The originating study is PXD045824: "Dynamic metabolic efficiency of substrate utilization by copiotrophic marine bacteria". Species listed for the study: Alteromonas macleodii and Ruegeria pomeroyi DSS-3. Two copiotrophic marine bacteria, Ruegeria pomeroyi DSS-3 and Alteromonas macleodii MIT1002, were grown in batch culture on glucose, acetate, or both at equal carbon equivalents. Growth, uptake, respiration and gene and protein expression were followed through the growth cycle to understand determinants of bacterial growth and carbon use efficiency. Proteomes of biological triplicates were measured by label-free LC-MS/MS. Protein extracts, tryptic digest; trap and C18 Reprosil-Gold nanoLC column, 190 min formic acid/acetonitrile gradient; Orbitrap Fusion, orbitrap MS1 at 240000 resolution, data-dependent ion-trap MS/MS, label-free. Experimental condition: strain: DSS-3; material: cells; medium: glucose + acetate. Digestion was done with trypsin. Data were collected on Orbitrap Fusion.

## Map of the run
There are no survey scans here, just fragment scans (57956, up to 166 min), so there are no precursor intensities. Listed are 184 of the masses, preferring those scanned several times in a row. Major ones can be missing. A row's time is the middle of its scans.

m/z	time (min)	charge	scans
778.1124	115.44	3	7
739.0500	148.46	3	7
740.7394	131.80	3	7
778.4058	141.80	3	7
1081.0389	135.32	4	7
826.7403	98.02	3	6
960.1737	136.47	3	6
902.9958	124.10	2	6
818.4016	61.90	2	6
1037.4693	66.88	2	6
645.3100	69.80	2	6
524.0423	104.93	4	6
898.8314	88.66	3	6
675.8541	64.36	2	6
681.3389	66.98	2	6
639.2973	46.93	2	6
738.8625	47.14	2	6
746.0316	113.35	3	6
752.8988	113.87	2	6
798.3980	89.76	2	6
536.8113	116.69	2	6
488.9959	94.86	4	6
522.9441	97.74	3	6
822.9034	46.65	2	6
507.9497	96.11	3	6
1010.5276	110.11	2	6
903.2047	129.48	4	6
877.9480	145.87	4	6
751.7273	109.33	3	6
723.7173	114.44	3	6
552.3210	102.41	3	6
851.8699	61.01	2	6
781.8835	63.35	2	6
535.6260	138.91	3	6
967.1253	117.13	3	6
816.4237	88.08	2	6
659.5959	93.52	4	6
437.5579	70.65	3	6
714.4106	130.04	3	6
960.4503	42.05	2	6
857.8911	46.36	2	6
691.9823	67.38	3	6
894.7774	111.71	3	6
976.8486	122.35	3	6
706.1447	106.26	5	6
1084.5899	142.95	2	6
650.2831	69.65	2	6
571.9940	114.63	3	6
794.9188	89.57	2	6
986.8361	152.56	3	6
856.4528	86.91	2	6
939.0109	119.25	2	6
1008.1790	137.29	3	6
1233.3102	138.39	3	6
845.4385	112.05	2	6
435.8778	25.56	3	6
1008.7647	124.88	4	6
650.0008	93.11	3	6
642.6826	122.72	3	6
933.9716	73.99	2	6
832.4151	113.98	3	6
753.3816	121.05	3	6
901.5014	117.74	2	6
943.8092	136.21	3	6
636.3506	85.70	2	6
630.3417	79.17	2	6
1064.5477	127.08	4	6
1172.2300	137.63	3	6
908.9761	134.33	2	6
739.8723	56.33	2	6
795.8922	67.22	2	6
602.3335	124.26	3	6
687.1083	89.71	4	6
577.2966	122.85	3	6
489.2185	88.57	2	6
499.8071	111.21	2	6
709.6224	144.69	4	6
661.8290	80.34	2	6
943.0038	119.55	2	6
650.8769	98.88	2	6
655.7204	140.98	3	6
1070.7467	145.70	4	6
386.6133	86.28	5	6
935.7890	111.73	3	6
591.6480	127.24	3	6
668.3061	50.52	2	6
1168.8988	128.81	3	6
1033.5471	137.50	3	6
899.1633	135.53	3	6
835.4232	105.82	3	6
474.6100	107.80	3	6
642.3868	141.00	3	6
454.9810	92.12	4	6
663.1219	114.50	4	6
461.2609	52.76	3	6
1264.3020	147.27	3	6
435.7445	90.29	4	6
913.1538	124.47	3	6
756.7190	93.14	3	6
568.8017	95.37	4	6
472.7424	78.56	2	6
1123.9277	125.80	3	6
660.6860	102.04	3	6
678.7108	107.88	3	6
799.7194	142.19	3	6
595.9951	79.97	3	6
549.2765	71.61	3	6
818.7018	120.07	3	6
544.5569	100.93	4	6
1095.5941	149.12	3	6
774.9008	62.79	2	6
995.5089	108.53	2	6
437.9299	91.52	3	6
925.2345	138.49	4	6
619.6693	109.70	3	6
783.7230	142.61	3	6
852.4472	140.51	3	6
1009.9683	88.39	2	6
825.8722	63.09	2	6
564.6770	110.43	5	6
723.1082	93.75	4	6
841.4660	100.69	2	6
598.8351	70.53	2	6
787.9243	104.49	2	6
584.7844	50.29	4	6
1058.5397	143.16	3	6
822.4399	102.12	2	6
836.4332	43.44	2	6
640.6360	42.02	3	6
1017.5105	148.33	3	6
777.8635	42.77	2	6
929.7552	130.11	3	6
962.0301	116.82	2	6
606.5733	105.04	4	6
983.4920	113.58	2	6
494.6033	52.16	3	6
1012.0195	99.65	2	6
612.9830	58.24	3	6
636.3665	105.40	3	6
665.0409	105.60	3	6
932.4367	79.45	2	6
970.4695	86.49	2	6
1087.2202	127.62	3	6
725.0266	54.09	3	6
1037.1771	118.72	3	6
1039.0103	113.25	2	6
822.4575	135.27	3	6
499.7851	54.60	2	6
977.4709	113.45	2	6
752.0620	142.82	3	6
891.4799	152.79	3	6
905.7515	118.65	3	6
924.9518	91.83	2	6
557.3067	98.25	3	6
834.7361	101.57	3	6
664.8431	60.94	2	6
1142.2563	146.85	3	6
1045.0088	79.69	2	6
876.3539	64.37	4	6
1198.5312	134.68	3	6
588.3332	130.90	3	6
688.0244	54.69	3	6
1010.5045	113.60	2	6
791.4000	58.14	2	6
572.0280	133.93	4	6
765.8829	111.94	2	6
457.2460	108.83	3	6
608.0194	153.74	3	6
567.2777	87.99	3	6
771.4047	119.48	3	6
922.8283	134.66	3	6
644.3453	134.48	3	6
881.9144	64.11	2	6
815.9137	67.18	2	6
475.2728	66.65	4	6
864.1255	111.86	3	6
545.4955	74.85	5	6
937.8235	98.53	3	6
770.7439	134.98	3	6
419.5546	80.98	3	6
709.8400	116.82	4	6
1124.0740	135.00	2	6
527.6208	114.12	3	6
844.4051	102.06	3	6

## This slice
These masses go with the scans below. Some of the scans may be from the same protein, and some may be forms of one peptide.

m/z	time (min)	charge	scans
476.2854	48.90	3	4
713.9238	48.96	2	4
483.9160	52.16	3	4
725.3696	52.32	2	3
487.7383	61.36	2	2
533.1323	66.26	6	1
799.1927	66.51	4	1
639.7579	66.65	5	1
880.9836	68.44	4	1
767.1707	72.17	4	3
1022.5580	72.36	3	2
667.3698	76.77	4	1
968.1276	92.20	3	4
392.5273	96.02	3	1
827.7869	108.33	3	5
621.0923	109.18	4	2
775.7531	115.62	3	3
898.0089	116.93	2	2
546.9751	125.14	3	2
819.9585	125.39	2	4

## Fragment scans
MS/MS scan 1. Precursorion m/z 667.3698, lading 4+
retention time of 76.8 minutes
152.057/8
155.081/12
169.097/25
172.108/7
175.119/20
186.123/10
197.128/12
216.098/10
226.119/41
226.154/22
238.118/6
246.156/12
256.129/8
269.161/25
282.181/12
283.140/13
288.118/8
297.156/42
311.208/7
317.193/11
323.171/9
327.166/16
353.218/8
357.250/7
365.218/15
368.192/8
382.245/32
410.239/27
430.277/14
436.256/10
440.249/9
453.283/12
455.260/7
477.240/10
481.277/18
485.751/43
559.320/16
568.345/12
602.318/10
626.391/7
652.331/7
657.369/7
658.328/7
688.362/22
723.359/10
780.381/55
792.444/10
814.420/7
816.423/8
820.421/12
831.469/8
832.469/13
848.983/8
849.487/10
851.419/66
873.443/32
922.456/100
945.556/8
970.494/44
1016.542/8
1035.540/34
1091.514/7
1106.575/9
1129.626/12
Leading candidate: PAPKPEAEPVLKPSAALPGQEELAAR
How sure: 99%
Annotation:
169.10,b(2)
175.12,y(1)
238.12,internal PSA-H2O
246.16,y(2)
256.13,internal PSA
282.18,internal ALP
283.14,internal PGQ
317.19,y(3)
327.17,internal PSAA
353.22,internal AALP
430.28,y(4)
440.25,internal PSAAL
477.24,y(9)-NH3²⁺
481.28,b(14)³⁺
485.75,y(9)²⁺
559.32,y(5)
652.33,internal PKPEAE
688.36,y(6)
792.44,b(16)²⁺
816.42,y(7)
820.42,b(8)
848.98,b(17)²⁺
849.49,b(17)²⁺ iso1
873.44,y(8)
970.49,y(9)
1016.54,b(10)
1129.63,b(11)

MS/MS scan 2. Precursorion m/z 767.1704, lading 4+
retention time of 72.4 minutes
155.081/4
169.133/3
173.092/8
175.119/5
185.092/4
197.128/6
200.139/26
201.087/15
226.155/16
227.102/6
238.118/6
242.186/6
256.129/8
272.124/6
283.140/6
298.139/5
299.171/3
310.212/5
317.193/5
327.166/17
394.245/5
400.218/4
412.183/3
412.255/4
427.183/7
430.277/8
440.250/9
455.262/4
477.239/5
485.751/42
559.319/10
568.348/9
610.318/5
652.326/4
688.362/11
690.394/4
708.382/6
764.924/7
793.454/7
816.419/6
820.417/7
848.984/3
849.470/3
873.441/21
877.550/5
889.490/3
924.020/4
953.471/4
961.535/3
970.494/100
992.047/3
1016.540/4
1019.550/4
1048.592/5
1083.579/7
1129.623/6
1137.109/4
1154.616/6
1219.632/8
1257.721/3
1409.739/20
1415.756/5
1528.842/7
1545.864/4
Against scan 1, the neutral mass is about 399.20 Da heavier. The peaks in common include scan 1's y(3), y(4), y(5), y(6), y(7), y(8), y(9) and y(9)²⁺. Moved by the same mass, divided by the ion's charge: that scan's b(8) to 1219.63 (b(12) here), b(10) to 1415.76 (b(14) here), b(11) to 1528.84 (b(15) here), b(16)²⁺ to 992.05 (b(20)²⁺ here), b(17)²⁺ to 1048.59 (b(21)²⁺ here).
Leading candidate: AEAKPAPKPEAEPVLKPSAALPGQEELAAR
How sure: 99%
Annotation:
155.08,internal PG
169.13,internal PV-CO
173.09,a(2)
175.12,y(1)
185.09,internal PS
197.13,internal PV
200.14,internal AK
201.09,b(2)
226.16,internal KP
227.10,internal PE
238.12,internal PSA-H2O
242.19,internal LK
256.13,internal PSA
272.12,b(3)
283.14,internal PGQ
298.14,internal PEA
310.21,internal PVL
317.19,y(3)
327.17,internal PSAA
394.25,internal KPAP
400.22,b(4)
412.18,internal PGQE
427.18,internal PEAE
430.28,y(4)
440.25,internal PSAAL
477.24,y(9)-NH3²⁺
485.75,y(9)²⁺
559.32,y(5)
610.32,b(12)²⁺
652.33,internal PKPEAE
688.36,y(6)
708.38,b(14)²⁺
764.92,b(15)²⁺
793.45,b(8)
816.42,y(7)
873.44,y(8)
889.49,y(26)³⁺
924.02,y(18)²⁺
953.47,y(9)-NH3
970.49,y(9)
992.05,b(20)²⁺
1019.55,b(10)
1048.59,b(21)²⁺
1083.58,y(10)
1137.11,y(22)²⁺
1154.62,y(11)
1219.63,b(12)
1409.74,y(14)
1415.76,b(14)
1528.84,b(15)

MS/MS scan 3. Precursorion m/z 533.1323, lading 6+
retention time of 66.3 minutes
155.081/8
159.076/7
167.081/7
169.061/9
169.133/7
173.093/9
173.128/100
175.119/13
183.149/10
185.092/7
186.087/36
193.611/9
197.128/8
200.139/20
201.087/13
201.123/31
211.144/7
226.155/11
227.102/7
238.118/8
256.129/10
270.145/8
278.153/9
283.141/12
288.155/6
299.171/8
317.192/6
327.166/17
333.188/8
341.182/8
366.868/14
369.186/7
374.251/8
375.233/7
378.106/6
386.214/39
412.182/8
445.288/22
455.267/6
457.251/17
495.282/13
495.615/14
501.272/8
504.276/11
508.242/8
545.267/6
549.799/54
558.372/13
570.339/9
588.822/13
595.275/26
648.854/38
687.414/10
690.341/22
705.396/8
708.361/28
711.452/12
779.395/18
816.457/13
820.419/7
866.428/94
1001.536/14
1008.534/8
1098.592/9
Compared with scan 2, the neutral mass is about 128.10 Da heavier. Recurring here: scan 2's b(2). Moved by the same mass: scan 2's y(3) to 445.29 (y(4) here), y(4) to 558.37 (y(5) here), y(5) to 687.41 (y(6) here), y(6) to 816.46 (y(7) here), y(8) to 1001.54 (y(9) here).
Leading candidate: AEAKPAPKPEAEPVLKPSAALPGQEELAARK
How sure: 90%
Annotation:
173.09,a(2)
201.09,b(2)
333.19,b(7)²⁺
366.87,y(10)³⁺
374.25,y(3)
445.29,y(4)
501.27,y(9)²⁺
549.80,y(10)²⁺
558.37,y(5)
687.41,y(6)
816.46,y(7)
1001.54,y(9)
1098.59,y(10)
Probable co-eluting peptide: SLSALSTEMK (2+, m/z 533.78): b(2) 201.12, y(2) 278.15, b(3) 288.16, y(4) 508.24, y(5) 595.28, y(6) 708.36, y(7) 779.40, y(8) 866.43

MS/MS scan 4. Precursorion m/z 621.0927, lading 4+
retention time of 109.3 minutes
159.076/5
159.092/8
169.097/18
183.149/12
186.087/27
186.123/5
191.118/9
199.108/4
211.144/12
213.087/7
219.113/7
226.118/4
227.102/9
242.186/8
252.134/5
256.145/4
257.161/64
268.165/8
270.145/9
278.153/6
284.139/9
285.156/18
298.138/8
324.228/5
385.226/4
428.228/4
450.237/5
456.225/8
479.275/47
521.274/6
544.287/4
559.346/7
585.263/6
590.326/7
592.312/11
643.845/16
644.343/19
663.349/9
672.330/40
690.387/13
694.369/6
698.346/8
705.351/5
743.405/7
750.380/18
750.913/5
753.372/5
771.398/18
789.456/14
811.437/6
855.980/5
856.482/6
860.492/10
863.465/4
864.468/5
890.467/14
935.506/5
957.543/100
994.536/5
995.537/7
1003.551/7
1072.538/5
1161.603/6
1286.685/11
Leading candidate: RIDGTEVPLLTPWIGKDGTVASR
How sure: 90%
Annotation:
159.09,imm(W)
590.33,y(6)
643.85,y(12)²⁺
644.34,y(12)²⁺ iso1
672.33,b(6)
694.37,y(13)²⁺
705.35,y(7)
743.41,a(7)
750.91,y(14)²⁺
771.40,b(7)
855.98,y(16)²⁺
856.48,y(16)²⁺ iso1
890.47,y(9)
1003.55,y(10)
1286.69,y(12)
Probable co-eluting peptide: LKPATWPEALSAAATAMK (3+, m/z 619.67): b(2) 242.19, y(2) 278.15, y(4) 450.24, y(5) 521.27, y(6) 592.31, y(7) 663.35, y(8) 750.38, y(9) 863.47, b(9) 994.54

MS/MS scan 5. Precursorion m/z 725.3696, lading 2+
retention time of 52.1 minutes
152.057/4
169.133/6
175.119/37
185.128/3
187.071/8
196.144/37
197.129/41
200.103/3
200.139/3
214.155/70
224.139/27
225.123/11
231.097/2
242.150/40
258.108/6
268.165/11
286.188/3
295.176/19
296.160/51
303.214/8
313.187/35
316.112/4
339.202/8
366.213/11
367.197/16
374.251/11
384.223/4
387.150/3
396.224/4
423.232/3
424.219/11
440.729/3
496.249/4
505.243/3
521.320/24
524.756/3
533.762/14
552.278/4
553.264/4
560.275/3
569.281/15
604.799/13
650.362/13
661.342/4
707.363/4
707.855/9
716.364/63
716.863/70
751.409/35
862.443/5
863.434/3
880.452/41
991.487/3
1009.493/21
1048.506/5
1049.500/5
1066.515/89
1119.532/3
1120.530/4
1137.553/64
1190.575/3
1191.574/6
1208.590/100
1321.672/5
Leading candidate: QLAAGEETEFAKR
How sure: 99%
Annotation:
175.12,y(1)
185.13,internal LA
187.07,internal GE
200.10,internal AAG
200.14,internal AK
214.16,a(2)
224.14,b(2)-H2O
225.12,b(2)-NH3
231.10,internal ET
242.15,b(2)
258.11,internal AGE
286.19,y(2)-NH3
295.18,b(3)-H2O
296.16,b(3)-NH3
303.21,y(2)
313.19,b(3)
316.11,internal GEE
366.21,b(4)-H2O
367.20,b(4)-NH3
374.25,y(3)
384.22,b(4)
387.15,internal AGEE
423.23,b(5)-H2O
424.22,b(5)-NH3
440.73,y(7)²⁺
496.25,y(8)-H2O²⁺
521.32,y(4)
524.76,y(9)-H2O²⁺
533.76,y(9)²⁺
552.28,b(6)-H2O
553.26,b(6)-NH3
560.28,y(10)-H2O²⁺
569.28,y(10)²⁺
604.80,y(11)²⁺
650.36,y(5)
661.34,y(12)²⁺
716.36,p-H2O²⁺
716.86,p-NH3²⁺
751.41,y(6)
862.44,y(7)-H2O
880.45,y(7)
991.49,y(8)-H2O
1009.49,y(8)
1048.51,y(9)-H2O
1066.52,y(9)
1119.53,y(10)-H2O
1120.53,y(10)-NH3
1137.55,y(10)
1190.58,y(11)-H2O
1208.59,y(11)
1321.67,y(12)

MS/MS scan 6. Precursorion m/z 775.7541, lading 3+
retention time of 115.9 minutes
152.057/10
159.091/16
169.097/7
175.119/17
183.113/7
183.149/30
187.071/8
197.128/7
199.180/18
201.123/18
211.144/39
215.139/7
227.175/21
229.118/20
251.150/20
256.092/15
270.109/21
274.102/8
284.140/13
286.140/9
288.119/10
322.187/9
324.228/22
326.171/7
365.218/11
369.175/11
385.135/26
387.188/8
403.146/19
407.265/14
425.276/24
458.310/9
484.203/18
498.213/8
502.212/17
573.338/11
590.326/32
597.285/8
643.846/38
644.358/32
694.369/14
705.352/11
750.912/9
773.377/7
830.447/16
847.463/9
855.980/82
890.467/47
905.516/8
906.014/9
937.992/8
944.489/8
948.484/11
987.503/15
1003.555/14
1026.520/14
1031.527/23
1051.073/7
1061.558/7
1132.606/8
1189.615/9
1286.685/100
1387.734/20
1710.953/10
Relative to scan 4, the neutral mass is about 156.10 Da lighter. Shared peaks include that scan's y(7), y(9), y(10), y(12), y(12)²⁺, y(13)²⁺, y(14)²⁺ and y(16)²⁺.
Leading candidate: IDGTEVPLLTPWIGKDGTVASR
How sure: 99%
Annotation:
159.09,imm(W)
175.12,y(1)
183.15,internal PL-CO
197.13,internal VP
199.18,internal LL-CO
201.12,a(2)
211.14,internal PL
215.14,internal LT
227.18,internal LL
229.12,b(2)
256.09,internal DGT-H2O
270.11,internal GTE-H2O
274.10,internal DGT
284.14,internal PW
286.14,b(3)
288.12,internal GTE
324.23,internal PLL
326.17,internal EVP
369.18,b(4)-H2O
387.19,b(4)
403.15,internal DGTE
425.28,internal PLLT
590.33,y(6)
597.29,b(6)-H2O
643.85,y(12)²⁺
694.37,y(13)²⁺
705.35,y(7)
750.91,y(14)²⁺
847.46,y(16)-NH3²⁺
855.98,y(16)²⁺
890.47,y(9)
905.52,y(17)²⁺
906.01,y(17)²⁺ iso1
1003.56,y(10)
1286.69,y(12)
1387.73,y(13)
1710.95,y(16)

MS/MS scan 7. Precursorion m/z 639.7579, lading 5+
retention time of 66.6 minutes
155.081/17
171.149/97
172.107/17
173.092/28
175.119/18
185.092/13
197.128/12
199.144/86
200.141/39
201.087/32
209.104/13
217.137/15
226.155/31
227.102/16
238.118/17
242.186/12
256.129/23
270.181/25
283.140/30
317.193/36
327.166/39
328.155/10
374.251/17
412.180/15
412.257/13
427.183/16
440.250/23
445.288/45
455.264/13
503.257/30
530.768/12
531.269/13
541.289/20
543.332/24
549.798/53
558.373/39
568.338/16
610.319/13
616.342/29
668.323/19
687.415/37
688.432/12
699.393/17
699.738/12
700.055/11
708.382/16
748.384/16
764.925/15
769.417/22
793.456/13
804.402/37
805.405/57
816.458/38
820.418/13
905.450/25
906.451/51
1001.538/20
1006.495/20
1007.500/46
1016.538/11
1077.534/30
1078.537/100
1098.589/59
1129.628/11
Leading candidate: AEAKPAPKPEAEPVLKPSAALPGQEELAARK isolated at M+1
How sure: 90%
Annotation:
173.09,a(2)
201.09,b(2)
238.12,internal PSA-H2O
256.13,internal PSA
283.14,internal PGQ
327.17,internal PSAA
374.25,y(3)
412.18,internal PGQE
427.18,internal PEAE
440.25,internal PSAAL
445.29,y(4)
541.29,y(10)-NH3²⁺
549.80,y(10)²⁺
558.37,y(5)
610.32,b(12)²⁺
687.42,y(6)
699.39,b(21)³⁺
708.38,b(14)²⁺
764.93,b(15)²⁺
769.42,y(15)²⁺
793.46,b(8)
816.46,y(7)
1001.54,y(9)
1098.59,y(10)

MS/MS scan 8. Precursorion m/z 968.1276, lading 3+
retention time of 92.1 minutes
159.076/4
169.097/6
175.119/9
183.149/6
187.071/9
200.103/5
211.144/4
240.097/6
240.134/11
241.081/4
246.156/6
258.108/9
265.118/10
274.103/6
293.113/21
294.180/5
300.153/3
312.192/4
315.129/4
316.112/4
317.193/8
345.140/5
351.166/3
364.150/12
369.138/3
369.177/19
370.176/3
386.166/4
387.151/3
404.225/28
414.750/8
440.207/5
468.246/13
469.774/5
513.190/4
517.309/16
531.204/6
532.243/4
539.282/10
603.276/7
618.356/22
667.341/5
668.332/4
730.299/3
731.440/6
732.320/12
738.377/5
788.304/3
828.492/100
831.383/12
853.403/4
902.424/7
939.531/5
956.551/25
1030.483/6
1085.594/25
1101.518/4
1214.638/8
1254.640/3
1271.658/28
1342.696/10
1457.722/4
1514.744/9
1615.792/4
Leading candidate: YEAPAAEVAQADATGDAGEEQPLTLSAAR
How sure: 99%
Annotation:
159.08,internal TG
169.10,internal AP
175.12,y(1)
183.15,internal PL-CO
187.07,internal AD
200.10,internal AQ
211.14,internal PL
240.10,internal EQ-H2O
240.13,internal APA
246.16,y(2)
258.11,internal EQ
265.12,a(2)
274.10,internal TGD
293.11,b(2)
294.18,internal PLT-H2O
300.15,internal AEV
312.19,internal PLT
315.13,internal QAD
316.11,internal GEE
317.19,y(3)
345.14,internal DATG
364.15,b(3)
369.14,internal EEQ-H2O
369.18,internal EAPA
386.17,internal AQAD
387.15,internal EEQ
404.23,y(4)
414.75,y(8)²⁺
468.25,internal EQPL
469.77,y(9)-H2O²⁺
517.31,y(5)
532.24,b(5)
539.28,internal PAAEVA
603.28,b(6)
618.36,y(6)
731.44,y(7)
732.32,b(7)
828.49,y(8)
831.38,b(8)
902.42,b(9)
939.53,y(9)-NH3
956.55,y(9)
1030.48,b(10)
1085.59,y(10)
1101.52,b(11)
1214.64,y(11)
1254.64,y(12)-NH3
1271.66,y(12)
1342.70,y(13)
1457.72,y(14)
1514.74,y(15)
1615.79,y(16)

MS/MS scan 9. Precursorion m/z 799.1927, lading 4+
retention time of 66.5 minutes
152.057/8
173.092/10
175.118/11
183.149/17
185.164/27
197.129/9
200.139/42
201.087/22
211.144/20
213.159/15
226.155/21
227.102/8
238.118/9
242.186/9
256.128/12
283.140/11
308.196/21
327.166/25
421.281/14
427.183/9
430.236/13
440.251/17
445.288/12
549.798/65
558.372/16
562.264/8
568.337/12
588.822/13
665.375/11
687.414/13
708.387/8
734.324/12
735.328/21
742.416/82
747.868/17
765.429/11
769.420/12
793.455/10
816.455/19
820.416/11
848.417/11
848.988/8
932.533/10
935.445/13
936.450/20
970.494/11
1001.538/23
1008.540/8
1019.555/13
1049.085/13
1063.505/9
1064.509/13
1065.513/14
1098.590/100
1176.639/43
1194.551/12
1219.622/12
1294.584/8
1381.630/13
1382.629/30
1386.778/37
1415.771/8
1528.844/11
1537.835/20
The same neutral mass as scan 3, at another charge and at about the same time. Recurring here: scan 3's b(2), y(4), y(5), y(6), y(7), y(9), y(10) and y(10)²⁺.
Leading candidate: AEAKPAPKPEAEPVLKPSAALPGQEELAARK
How sure: 90%
Annotation:
173.09,a(2)
201.09,b(2)
238.12,internal PSA-H2O
256.13,internal PSA
283.14,internal PGQ
327.17,internal PSAA
427.18,internal PEAE
440.25,internal PSAAL
445.29,y(4)
549.80,y(10)²⁺
558.37,y(5)
687.41,y(6)
708.39,b(14)²⁺
769.42,y(15)²⁺
793.46,b(8)
816.46,y(7)
1001.54,y(9)
1019.56,b(10)
1098.59,y(10)
1219.62,b(12)
1528.84,b(15)
1537.84,y(15)

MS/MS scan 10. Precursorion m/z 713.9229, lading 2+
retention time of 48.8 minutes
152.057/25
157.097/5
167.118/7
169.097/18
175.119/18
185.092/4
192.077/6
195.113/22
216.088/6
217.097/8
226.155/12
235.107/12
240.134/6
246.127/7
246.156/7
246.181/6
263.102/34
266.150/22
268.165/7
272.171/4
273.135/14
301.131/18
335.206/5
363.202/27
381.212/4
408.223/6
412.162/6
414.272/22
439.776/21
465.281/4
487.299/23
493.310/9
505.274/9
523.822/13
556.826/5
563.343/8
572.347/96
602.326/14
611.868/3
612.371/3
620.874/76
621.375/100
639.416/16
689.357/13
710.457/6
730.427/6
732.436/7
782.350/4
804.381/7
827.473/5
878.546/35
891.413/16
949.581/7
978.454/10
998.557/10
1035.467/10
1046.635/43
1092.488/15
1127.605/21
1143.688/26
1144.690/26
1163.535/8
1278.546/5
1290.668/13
Leading candidate: VSPPPAPAAPKPAVK
How sure: 99%
Annotation:
157.10,internal SP-CO
167.12,internal PP-CO
169.10,b(2)-H2O
185.09,internal SP
195.11,internal PP
226.16,internal PK
240.13,internal APA
246.18,y(2)
266.15,b(3)-H2O
268.17,internal PAV
363.20,b(4)-H2O
381.21,b(4)
408.22,internal PAPAA
414.27,y(4)
439.78,y(9)²⁺
465.28,internal PAAPK
493.31,internal PKPAV
505.27,internal PPAPAA
523.82,y(11)²⁺
572.35,y(12)²⁺
620.87,y(13)²⁺
621.38,y(13)²⁺ iso1
639.42,y(6)
710.46,y(7)
878.55,y(9)
949.58,y(10)
1046.64,y(11)
1143.69,y(12)
1144.69,y(12) iso1
Probable co-eluting peptide: FDAGGSSDSDGAIAR (2+, m/z 713.32): y(1) 175.12, y(2) 246.16, b(2) 263.10, y(5) 487.30, y(6) 602.33, y(7) 689.36, y(8) 804.38, y(9) 891.41, y(10) 978.45, y(11) 1035.47, y(12) 1092.49, y(13) 1163.54

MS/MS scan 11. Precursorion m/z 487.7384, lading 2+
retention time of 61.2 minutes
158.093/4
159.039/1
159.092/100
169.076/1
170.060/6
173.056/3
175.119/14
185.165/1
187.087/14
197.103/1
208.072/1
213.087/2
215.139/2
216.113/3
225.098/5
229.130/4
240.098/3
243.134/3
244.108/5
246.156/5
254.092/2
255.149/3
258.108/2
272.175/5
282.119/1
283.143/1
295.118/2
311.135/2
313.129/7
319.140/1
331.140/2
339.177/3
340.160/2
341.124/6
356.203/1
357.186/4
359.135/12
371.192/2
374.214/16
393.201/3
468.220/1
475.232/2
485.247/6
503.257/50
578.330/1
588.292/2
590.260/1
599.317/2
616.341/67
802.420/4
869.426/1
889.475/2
Leading candidate: DGWIEQAR
How sure: 99%
Annotation:
158.09,y(1)-NH3
159.09,imm(W)
173.06,b(2)
175.12,y(1)
215.14,internal IE-CO
216.11,internal GW-CO
229.13,y(2)-NH3
240.10,internal EQ-H2O
243.13,internal IE
244.11,internal GW
246.16,y(2)
258.11,internal EQ
331.14,a(3)
341.12,b(3)-H2O
356.20,y(3)-H2O
357.19,y(3)-NH3
359.14,b(3)
371.19,internal IEQ
374.21,y(3)
393.20,y(6)-NH3²⁺
485.25,y(4)-H2O
503.26,y(4)
599.32,y(5)-NH3
616.34,y(5)
802.42,y(6)

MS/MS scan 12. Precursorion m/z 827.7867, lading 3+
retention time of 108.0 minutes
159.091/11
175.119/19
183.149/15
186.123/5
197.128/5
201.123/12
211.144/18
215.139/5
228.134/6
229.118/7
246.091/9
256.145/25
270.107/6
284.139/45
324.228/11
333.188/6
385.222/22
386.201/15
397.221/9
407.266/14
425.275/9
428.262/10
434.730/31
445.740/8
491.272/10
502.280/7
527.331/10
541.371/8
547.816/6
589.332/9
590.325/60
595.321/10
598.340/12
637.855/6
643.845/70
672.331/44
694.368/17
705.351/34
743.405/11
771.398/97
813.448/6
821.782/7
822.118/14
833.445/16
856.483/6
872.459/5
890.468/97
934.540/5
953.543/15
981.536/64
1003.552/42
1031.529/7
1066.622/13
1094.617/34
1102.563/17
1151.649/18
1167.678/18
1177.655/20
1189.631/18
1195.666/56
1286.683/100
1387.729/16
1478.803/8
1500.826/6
Same neutral mass as scan 4, at another charge. The peaks in common include that scan's b(7), y(6), y(7), y(9), y(10), y(12), y(12)²⁺ and y(13)²⁺.
Leading candidate: RIDGTEVPLLTPWIGKDGTVASR
How sure: 99%
Annotation:
159.09,imm(W)
175.12,y(1)
183.15,internal PL-CO
186.12,internal GK
197.13,internal VP
201.12,internal TV
211.14,internal PL
215.14,internal LT
229.12,internal ID
256.15,internal PW-CO
284.14,internal PW
324.23,internal PLL
333.19,y(3)
385.22,b(3)
386.20,b(7)²⁺
397.22,internal PWI
425.28,internal PLLT
434.73,b(8)²⁺
445.74,y(9)²⁺
491.27,b(9)²⁺
502.28,y(10)²⁺
547.82,b(10)²⁺
589.33,b(11)-H2O²⁺
590.33,y(6)
595.32,y(11)²⁺
598.34,b(11)²⁺
637.86,b(12)-H2O²⁺
643.85,y(12)²⁺
672.33,b(6)
694.37,y(13)²⁺
705.35,y(7)
743.41,a(7)
771.40,b(7)
821.78,p-H2O³⁺
822.12,p-NH3³⁺
833.45,y(8)
872.46,y(9)-H2O
890.47,y(9)
953.54,a(9)
981.54,b(9)
1003.55,y(10)
1066.62,a(10)
1094.62,b(10)
1167.68,a(11)
1177.66,b(11)-H2O
1189.63,y(11)
1195.67,b(11)
1286.68,y(12)
1387.73,y(13)
1478.80,b(13)
1500.83,y(14)

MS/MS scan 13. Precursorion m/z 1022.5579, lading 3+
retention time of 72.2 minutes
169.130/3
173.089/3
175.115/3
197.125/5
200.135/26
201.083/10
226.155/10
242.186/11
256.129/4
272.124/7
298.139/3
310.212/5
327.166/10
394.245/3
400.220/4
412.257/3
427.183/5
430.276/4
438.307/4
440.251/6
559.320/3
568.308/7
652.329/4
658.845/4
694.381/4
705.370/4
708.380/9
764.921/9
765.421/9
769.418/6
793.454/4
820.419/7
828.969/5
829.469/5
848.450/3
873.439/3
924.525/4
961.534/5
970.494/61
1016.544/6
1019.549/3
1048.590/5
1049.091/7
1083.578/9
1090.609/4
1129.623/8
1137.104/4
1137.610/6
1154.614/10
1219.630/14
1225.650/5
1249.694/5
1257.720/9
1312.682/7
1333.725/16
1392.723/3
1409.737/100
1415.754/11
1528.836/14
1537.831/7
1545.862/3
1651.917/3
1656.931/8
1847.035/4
The same neutral mass as scan 2, in a different charge state and at about the same time. The peaks in common include scan 2's y(4), y(5), y(8), y(9), y(10), y(11), y(14) and y(22)²⁺.
Leading candidate: AEAKPAPKPEAEPVLKPSAALPGQEELAAR
How sure: 99%
Annotation:
226.16,internal KP
242.19,internal LK
256.13,internal PSA
272.12,b(3)
298.14,internal PEA
310.21,internal PVL
327.17,internal PSAA
394.25,internal KPAP
400.22,b(4)
427.18,internal PEAE
430.28,y(4)
438.31,internal PVLK
440.25,internal PSAAL
559.32,y(5)
568.31,b(6)
652.33,internal PKPEAE
658.85,b(13)²⁺
705.37,y(14)²⁺
708.38,b(14)²⁺
764.92,b(15)²⁺
765.42,b(15)²⁺ iso1
769.42,y(15)²⁺
793.45,b(8)
828.97,b(16)²⁺
829.47,b(16)²⁺ iso1
873.44,y(8)
970.49,y(9)
1019.55,b(10)
1048.59,b(21)²⁺
1049.09,b(21)²⁺ iso1
1083.58,y(10)
1137.10,y(22)²⁺
1137.61,y(22)²⁺ iso1
1154.61,y(11)
1219.63,b(12)
1225.65,y(12)
1312.68,y(13)
1333.73,y(26)²⁺
1409.74,y(14)
1415.75,b(14)
1528.84,b(15)
1537.83,y(15)
1656.93,b(16)
1847.04,y(18)

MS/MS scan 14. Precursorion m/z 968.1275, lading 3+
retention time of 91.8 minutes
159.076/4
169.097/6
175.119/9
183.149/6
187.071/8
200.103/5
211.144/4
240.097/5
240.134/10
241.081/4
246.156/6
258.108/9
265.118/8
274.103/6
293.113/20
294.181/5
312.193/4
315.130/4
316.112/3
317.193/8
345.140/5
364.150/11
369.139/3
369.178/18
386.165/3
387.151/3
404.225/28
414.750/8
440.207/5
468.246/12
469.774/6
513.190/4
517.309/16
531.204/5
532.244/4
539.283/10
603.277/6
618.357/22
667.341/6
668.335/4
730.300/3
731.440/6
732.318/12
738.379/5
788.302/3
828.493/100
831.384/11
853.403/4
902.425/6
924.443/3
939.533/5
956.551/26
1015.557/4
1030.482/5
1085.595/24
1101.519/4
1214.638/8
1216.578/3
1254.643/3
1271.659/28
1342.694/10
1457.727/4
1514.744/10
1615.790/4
The same precursor as scan 8 and at about the same time. Recurring here: that scan's y(9), y(10), y(11), y(12), y(13), y(14), y(15) and y(16).
Leading candidate: YEAPAAEVAQADATGDAGEEQPLTLSAAR
How sure: 99%
Annotation:
159.08,internal TG
169.10,internal AP
175.12,y(1)
183.15,internal PL-CO
187.07,internal AD
200.10,internal AQ
211.14,internal PL
240.10,internal EQ-H2O
240.13,internal APA
246.16,y(2)
258.11,internal EQ
265.12,a(2)
274.10,internal TGD
293.11,b(2)
294.18,internal PLT-H2O
312.19,internal PLT
315.13,internal QAD
316.11,internal GEE
317.19,y(3)
345.14,internal DATG
364.15,b(3)
369.14,internal EEQ-H2O
369.18,internal EAPA
386.17,internal AQAD
387.15,internal EEQ
404.23,y(4)
414.75,y(8)²⁺
468.25,internal EQPL
469.77,y(9)-H2O²⁺
517.31,y(5)
532.24,b(5)
539.28,internal PAAEVA
603.28,b(6)
618.36,y(6)
731.44,y(7)
732.32,b(7)
828.49,y(8)
831.38,b(8)
902.43,b(9)
939.53,y(9)-NH3
956.55,y(9)
1030.48,b(10)
1085.60,y(10)
1101.52,b(11)
1214.64,y(11)
1271.66,y(12)
1342.69,y(13)
1457.73,y(14)
1514.74,y(15)
1615.79,y(16)

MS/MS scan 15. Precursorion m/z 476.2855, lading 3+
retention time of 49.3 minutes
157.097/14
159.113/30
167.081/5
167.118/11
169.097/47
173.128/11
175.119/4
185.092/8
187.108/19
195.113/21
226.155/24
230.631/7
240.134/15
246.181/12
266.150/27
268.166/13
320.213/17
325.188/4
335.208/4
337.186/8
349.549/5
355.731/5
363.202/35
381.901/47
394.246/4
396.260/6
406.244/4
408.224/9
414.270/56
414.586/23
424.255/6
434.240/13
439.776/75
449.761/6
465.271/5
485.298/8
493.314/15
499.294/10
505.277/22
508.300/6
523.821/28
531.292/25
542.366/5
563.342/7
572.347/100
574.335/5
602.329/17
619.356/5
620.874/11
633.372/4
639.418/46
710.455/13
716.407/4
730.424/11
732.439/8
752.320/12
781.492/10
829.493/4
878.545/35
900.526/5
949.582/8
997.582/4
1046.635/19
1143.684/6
Same neutral mass as scan 10, in a different charge state and at about the same time. Recurring here: scan 10's y(9), y(9)²⁺, y(10), y(11), y(11)²⁺, y(12), y(12)²⁺ and y(13)²⁺.
Leading candidate: VSPPPAPAAPKPAVK
How sure: 99%
Annotation:
157.10,internal SP-CO
159.11,y(3)²⁺
167.08,internal SP-H2O
167.12,internal PP-CO
169.10,b(2)-H2O
185.09,internal SP
187.11,b(2)
195.11,internal PP
226.16,internal PK
240.13,internal APA
246.18,y(2)
266.15,b(3)-H2O
268.17,internal PAV
320.21,y(6)²⁺
337.19,internal PAPA
355.73,y(7)²⁺
363.20,b(4)-H2O
381.90,y(12)³⁺
394.25,internal APKP
396.26,y(4)-H2O
408.22,internal PAPAA
414.27,y(4)
434.24,internal PPAPA
439.78,y(9)²⁺
493.31,internal PKPAV
505.28,internal PPAPAA
523.82,y(11)²⁺
531.29,b(6)-H2O
542.37,y(5)
572.35,y(12)²⁺
620.87,y(13)²⁺
639.42,y(6)
710.46,y(7)
781.49,y(8)
878.55,y(9)
949.58,y(10)
1046.64,y(11)
1143.68,y(12)

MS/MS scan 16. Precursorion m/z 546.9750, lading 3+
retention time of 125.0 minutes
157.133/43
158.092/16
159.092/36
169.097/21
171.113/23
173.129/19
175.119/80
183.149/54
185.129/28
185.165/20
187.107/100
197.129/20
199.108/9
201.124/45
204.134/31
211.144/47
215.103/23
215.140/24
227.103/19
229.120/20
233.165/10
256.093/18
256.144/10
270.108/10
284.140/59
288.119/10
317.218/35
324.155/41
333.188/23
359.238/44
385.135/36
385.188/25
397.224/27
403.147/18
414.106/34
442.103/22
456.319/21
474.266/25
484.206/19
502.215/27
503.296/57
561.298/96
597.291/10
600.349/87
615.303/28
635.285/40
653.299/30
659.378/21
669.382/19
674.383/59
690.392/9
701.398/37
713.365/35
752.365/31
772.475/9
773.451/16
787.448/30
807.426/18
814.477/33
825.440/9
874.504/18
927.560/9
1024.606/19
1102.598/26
Relative to scan 6, the neutral mass is about 686.34 Da lighter. The peaks in common include scan 6's b(2). Moved by the same mass: that scan's y(9) to 204.13 (y(2) here), y(10) to 317.22 (y(3) here), y(12) to 600.35 (y(5) here), y(13) to 701.40 (y(6) here), y(16) to 1024.61 (y(9) here).
Leading candidate: IDGTEVPLLTPWIGK
How sure: 99%
Annotation:
159.09,imm(W)
187.11,y(2)-NH3
201.12,a(2)
204.13,y(2)
229.12,b(2)
270.11,internal GTE-H2O
288.12,internal GTE
317.22,y(3)
385.19,internal TPW
397.22,internal PWI
403.15,internal DGTE
503.30,y(4)
597.29,b(6)-H2O
600.35,y(5)
615.30,b(6)
701.40,y(6)
807.43,b(8)-H2O
814.48,y(7)
825.44,b(8)
927.56,y(8)
1024.61,y(9)

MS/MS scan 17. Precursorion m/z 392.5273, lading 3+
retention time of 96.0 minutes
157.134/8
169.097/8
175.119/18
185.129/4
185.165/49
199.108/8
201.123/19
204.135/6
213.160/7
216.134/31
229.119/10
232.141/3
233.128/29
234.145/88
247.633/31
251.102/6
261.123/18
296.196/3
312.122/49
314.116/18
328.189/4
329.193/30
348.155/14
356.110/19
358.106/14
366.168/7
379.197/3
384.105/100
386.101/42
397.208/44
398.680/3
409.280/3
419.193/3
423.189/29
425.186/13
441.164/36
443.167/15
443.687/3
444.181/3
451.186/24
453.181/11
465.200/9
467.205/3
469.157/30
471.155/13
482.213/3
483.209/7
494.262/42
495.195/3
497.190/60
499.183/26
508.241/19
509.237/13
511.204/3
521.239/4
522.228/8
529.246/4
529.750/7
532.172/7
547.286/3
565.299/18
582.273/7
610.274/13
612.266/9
Leading candidate: unidentified

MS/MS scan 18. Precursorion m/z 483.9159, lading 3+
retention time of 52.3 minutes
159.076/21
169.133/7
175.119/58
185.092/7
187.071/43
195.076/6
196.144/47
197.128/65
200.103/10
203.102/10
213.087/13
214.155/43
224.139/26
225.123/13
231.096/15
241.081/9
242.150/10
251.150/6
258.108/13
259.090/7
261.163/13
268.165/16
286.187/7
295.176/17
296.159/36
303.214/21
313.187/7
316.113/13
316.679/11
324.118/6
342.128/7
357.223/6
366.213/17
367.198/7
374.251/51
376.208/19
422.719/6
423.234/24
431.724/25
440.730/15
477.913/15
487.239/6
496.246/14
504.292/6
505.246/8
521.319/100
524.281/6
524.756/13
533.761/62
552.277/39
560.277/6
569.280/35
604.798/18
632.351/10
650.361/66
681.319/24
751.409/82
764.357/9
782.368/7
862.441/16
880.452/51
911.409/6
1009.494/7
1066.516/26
The same neutral mass as scan 5, at another charge and at about the same time. Shared peaks include that scan's y(6), y(7), y(7)²⁺, y(8), y(9), y(9)²⁺, y(10)²⁺ and y(11)²⁺.
Leading candidate: QLAAGEETEFAKR
How sure: 99%
Annotation:
159.08,internal GE-CO
175.12,y(1)
187.07,internal GE
200.10,internal AAG
203.10,internal ET-CO
213.09,internal ET-H2O
214.16,a(2)
224.14,b(2)-H2O
225.12,b(2)-NH3
231.10,internal ET
241.08,internal EE-H2O
242.15,b(2)
258.11,internal AGE
259.09,internal EE
261.16,y(4)²⁺
286.19,y(2)-NH3
295.18,b(3)-H2O
296.16,b(3)-NH3
303.21,y(2)
313.19,b(3)
316.11,internal GEE
316.68,y(5)-H2O²⁺
357.22,y(3)-NH3
366.21,b(4)-H2O
367.20,b(4)-NH3
374.25,y(3)
376.21,y(6)²⁺
423.23,b(5)-H2O
431.72,y(7)-H2O²⁺
440.73,y(7)²⁺
477.91,p-H2O³⁺
496.25,y(8)-H2O²⁺
504.29,y(4)-NH3
505.25,y(8)²⁺
521.32,y(4)
524.76,y(9)-H2O²⁺
533.76,y(9)²⁺
552.28,b(6)-H2O
560.28,y(10)-H2O²⁺
569.28,y(10)²⁺
604.80,y(11)²⁺
632.35,y(5)-H2O
650.36,y(5)
681.32,b(7)-H2O
751.41,y(6)
782.37,b(8)-H2O
862.44,y(7)-H2O
880.45,y(7)
911.41,b(9)-H2O
1009.49,y(8)
1066.52,y(9)

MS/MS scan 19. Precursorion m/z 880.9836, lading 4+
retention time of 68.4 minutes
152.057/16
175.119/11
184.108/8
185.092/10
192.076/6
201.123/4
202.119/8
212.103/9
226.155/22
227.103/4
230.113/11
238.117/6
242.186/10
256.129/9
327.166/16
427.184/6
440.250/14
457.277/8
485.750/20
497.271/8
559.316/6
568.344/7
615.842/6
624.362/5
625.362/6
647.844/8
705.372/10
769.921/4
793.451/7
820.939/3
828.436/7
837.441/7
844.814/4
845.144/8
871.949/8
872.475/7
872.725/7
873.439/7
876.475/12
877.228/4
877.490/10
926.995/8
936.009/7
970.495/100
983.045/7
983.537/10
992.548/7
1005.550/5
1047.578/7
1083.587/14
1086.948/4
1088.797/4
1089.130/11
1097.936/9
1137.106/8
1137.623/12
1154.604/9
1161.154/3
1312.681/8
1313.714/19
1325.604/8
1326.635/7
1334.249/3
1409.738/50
Leading candidate: QTPKAEAKPAPKPEAEPVLKPSAALPGQEELAAR isolated at M+1
How sure: 90%
Annotation:
175.12,y(1)
185.09,internal PS
202.12,a(2)
212.10,b(2)-H2O
226.16,internal PK
227.10,internal PE
230.11,b(2)
238.12,internal PSA-H2O
242.19,internal LK
256.13,internal PSA
327.17,b(3)
427.18,internal PEAE
440.25,internal PSAAL
485.75,y(9)²⁺
497.27,internal PKAEA
559.32,y(5)
615.84,b(12)-NH3²⁺
624.36,b(12)²⁺
625.36,internal PKAEAK
647.84,y(13)-H2O²⁺
705.37,y(14)²⁺
828.44,b(16)-H2O²⁺
837.44,b(16)²⁺
873.44,y(8)
876.48,p-NH3⁴⁺
927.00,b(18)-NH3²⁺
970.50,y(9)
983.05,b(19)-H2O²⁺
983.54,b(19)-NH3²⁺
1047.58,b(20)-NH3²⁺
1083.59,y(10)
1137.11,y(22)²⁺
1154.60,y(11)
1312.68,y(13)
1409.74,y(14)

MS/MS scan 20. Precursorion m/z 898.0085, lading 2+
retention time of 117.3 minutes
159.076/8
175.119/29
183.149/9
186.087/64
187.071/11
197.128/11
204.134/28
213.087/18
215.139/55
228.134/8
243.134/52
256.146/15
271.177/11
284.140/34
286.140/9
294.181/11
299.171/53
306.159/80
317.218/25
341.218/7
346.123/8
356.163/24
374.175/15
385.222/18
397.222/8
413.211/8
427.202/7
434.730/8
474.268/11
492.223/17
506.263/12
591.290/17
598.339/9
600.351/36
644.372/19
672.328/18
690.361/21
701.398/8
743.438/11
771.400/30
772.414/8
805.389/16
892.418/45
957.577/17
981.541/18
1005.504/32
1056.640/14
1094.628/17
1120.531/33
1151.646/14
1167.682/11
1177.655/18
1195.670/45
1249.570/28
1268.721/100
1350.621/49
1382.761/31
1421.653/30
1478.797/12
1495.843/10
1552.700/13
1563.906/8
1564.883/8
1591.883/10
Compared with scan 16, this peptide measures about 156.10 Da heavier. Recurring here: scan 16's y(2), y(3), y(5) and y(6). Moved by the same mass: scan 16's b(2) to 385.22 (b(3) here), b(6) to 771.40 (b(7) here), b(8) to 981.54 (b(9) here).
Leading candidate: RIDGTEVPLLTPWIGK
How sure: 99%
Annotation:
204.13,y(2)
286.14,internal IDG
317.22,y(3)
385.22,b(3)
397.22,internal PWI
434.73,b(8)²⁺
598.34,b(11)²⁺
600.35,y(5)
672.33,b(6)
701.40,y(6)
771.40,b(7)
981.54,b(9)
1094.63,b(10)
1177.66,b(11)-H2O
1195.67,b(11)
1478.80,b(13)
1591.88,b(14)
Probable co-eluting peptide: ANILNPDVTLVGIGIER (2+, m/z 897.51): y(1) 175.12, b(2) 186.09, b(3) 299.17, y(4) 474.27, y(6) 644.37, y(7) 743.44, y(9) 957.58, y(10) 1056.64, y(12) 1268.72, y(13) 1382.76, y(14) 1495.84

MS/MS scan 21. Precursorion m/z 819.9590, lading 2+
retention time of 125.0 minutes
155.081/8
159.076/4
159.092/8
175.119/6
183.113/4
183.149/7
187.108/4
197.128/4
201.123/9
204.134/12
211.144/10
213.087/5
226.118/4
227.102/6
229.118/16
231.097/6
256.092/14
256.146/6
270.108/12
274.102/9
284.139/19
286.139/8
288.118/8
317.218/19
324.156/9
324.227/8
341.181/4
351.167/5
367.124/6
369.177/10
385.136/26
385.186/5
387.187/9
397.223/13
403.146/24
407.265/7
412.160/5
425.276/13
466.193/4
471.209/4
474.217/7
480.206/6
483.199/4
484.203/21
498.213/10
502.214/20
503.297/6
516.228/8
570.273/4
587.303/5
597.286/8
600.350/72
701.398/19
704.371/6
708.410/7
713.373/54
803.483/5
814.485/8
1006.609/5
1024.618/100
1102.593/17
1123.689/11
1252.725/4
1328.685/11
The same neutral mass as scan 16, at another charge and at about the same time. Shared peaks include scan 16's b(2), y(2), y(3), y(4), y(5), y(6), y(7) and y(9).
Leading candidate: IDGTEVPLLTPWIGK
How sure: 99%
Annotation:
159.08,internal GT
159.09,imm(W)
183.15,internal PL-CO
187.11,y(2)-NH3
197.13,internal VP
201.12,a(2)
204.13,y(2)
211.14,internal PL
213.09,internal TE-H2O
229.12,b(2)
231.10,internal TE
256.09,internal DGT-H2O
256.15,internal PW-CO
270.11,internal GTE-H2O
274.10,internal DGT
284.14,internal PW
286.14,b(3)
288.12,internal GTE
317.22,y(3)
324.23,internal PLL
369.18,b(4)-H2O
385.19,internal TPW
387.19,b(4)
397.22,internal PWI
403.15,internal DGTE
425.28,internal PLLT
503.30,y(4)
516.23,b(5)
597.29,b(6)-H2O
600.35,y(5)
701.40,y(6)
708.41,internal PLLTPW
814.49,y(7)
1006.61,y(9)-H2O
1024.62,y(9)
1123.69,y(10)
1252.73,y(11)

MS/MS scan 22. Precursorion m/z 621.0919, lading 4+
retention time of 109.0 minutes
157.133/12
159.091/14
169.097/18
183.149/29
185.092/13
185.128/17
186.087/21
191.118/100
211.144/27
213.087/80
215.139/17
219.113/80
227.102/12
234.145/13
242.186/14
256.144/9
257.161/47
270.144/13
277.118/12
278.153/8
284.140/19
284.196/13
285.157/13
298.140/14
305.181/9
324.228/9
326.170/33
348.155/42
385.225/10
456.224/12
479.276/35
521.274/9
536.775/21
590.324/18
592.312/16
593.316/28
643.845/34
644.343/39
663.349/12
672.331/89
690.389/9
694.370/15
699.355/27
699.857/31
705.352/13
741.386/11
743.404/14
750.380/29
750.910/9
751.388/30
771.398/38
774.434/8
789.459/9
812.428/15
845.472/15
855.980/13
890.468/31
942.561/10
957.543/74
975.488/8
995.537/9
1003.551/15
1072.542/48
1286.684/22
Same neutral mass as scan 12, in a different charge state. Shared peaks include that scan's b(7), y(6), y(7), y(9), y(10), y(12), y(12)²⁺ and y(13)²⁺.
Leading candidate: RIDGTEVPLLTPWIGKDGTVASR
How sure: 90%
Annotation:
159.09,imm(W)
324.23,internal PLL
326.17,internal EVP
590.32,y(6)
643.85,y(12)²⁺
644.34,y(12)²⁺ iso1
672.33,b(6)
694.37,y(13)²⁺
705.35,y(7)
743.40,a(7)
750.91,y(14)²⁺
771.40,b(7)
855.98,y(16)²⁺
890.47,y(9)
1003.55,y(10)
1286.68,y(12)
Probable co-eluting peptide: AFELPDLPYAHDALASK (3+, m/z 619.98): b(2) 219.11, y(2) 234.15, y(3) 305.18, b(3) 348.16, y(7) 741.39, y(8) 812.43, y(9) 975.49, y(10) 1072.54

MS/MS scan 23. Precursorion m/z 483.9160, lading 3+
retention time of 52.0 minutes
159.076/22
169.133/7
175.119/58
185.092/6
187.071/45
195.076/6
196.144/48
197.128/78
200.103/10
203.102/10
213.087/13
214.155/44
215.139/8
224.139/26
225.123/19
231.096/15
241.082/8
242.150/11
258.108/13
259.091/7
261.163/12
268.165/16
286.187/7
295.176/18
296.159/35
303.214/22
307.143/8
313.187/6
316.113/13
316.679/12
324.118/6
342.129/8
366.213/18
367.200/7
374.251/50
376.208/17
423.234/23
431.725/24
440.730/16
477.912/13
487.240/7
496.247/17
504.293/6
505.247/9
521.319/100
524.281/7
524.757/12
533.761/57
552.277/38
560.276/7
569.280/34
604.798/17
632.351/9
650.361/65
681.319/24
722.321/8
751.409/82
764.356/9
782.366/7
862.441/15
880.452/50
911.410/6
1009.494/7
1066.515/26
The same precursor as scan 18 and at about the same time. Shared peaks include scan 18's y(7), y(7)²⁺, y(8), y(8)²⁺, y(9), y(9)²⁺, y(10)²⁺ and y(11)²⁺.
Leading candidate: QLAAGEETEFAKR
How sure: 99%
Annotation:
159.08,internal GE-CO
175.12,y(1)
187.07,internal GE
200.10,internal AAG
203.10,internal ET-CO
213.09,internal ET-H2O
214.16,a(2)
224.14,b(2)-H2O
225.12,b(2)-NH3
231.10,internal ET
241.08,internal EE-H2O
242.15,b(2)
258.11,internal AGE
259.09,internal EE
261.16,y(4)²⁺
286.19,y(2)-NH3
295.18,b(3)-H2O
296.16,b(3)-NH3
303.21,y(2)
313.19,b(3)
316.11,internal GEE
316.68,y(5)-H2O²⁺
366.21,b(4)-H2O
367.20,b(4)-NH3
374.25,y(3)
376.21,y(6)²⁺
423.23,b(5)-H2O
431.73,y(7)-H2O²⁺
440.73,y(7)²⁺
477.91,p-H2O³⁺
496.25,y(8)-H2O²⁺
504.29,y(4)-NH3
505.25,y(8)²⁺
521.32,y(4)
524.76,y(9)-H2O²⁺
533.76,y(9)²⁺
552.28,b(6)-H2O
560.28,y(10)-H2O²⁺
569.28,y(10)²⁺
604.80,y(11)²⁺
632.35,y(5)-H2O
650.36,y(5)
681.32,b(7)-H2O
751.41,y(6)
782.37,b(8)-H2O
862.44,y(7)-H2O
880.45,y(7)
911.41,b(9)-H2O
1009.49,y(8)
1066.52,y(9)

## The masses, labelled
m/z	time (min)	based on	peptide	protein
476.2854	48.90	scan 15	VSPPPAPAAPKPAVK	nuoE
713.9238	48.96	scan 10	VSPPPAPAAPKPAVK	nuoE
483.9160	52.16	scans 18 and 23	QLAAGEETEFAKR	nuoE
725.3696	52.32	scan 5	QLAAGEETEFAKR	nuoE
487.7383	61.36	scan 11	DGWIEQAR	nuoE
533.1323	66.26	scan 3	AEAKPAPKPEAEPVLKPSAALPGQEELAARK	nuoE
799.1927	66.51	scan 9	AEAKPAPKPEAEPVLKPSAALPGQEELAARK	nuoE
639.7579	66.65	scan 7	AEAKPAPKPEAEPVLKPSAALPGQEELAARK isolated at M+1	nuoE
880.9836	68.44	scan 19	QTPKAEAKPAPKPEAEPVLKPSAALPGQEELAAR isolated at M+1	nuoE
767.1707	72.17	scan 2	AEAKPAPKPEAEPVLKPSAALPGQEELAAR	nuoE
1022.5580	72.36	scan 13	AEAKPAPKPEAEPVLKPSAALPGQEELAAR	nuoE
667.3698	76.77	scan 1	PAPKPEAEPVLKPSAALPGQEELAAR	nuoE
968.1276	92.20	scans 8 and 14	YEAPAAEVAQADATGDAGEEQPLTLSAAR	nuoE
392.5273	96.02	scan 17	unlabelled	-
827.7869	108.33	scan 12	RIDGTEVPLLTPWIGKDGTVASR	nuoE
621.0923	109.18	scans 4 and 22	RIDGTEVPLLTPWIGKDGTVASR	nuoE
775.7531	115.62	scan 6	IDGTEVPLLTPWIGKDGTVASR	nuoE
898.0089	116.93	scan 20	RIDGTEVPLLTPWIGK	nuoE
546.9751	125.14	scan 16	IDGTEVPLLTPWIGK	nuoE
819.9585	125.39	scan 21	IDGTEVPLLTPWIGK	nuoE

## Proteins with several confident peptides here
- Scans 1, 2, 3, 4, 5, 6, 7, 8, 9, 10, 11, 12, 13, 14, 15, 16, 18, 19, 20, 21, 22 and 23: 12 peptides of NADH:ubiquinone oxidoreductase 41 kD complex I subunit (nuoE, Q5LPR9). These scans cover residues 221-243, 247-296, 301-329 and 385-405 of its 414 residues.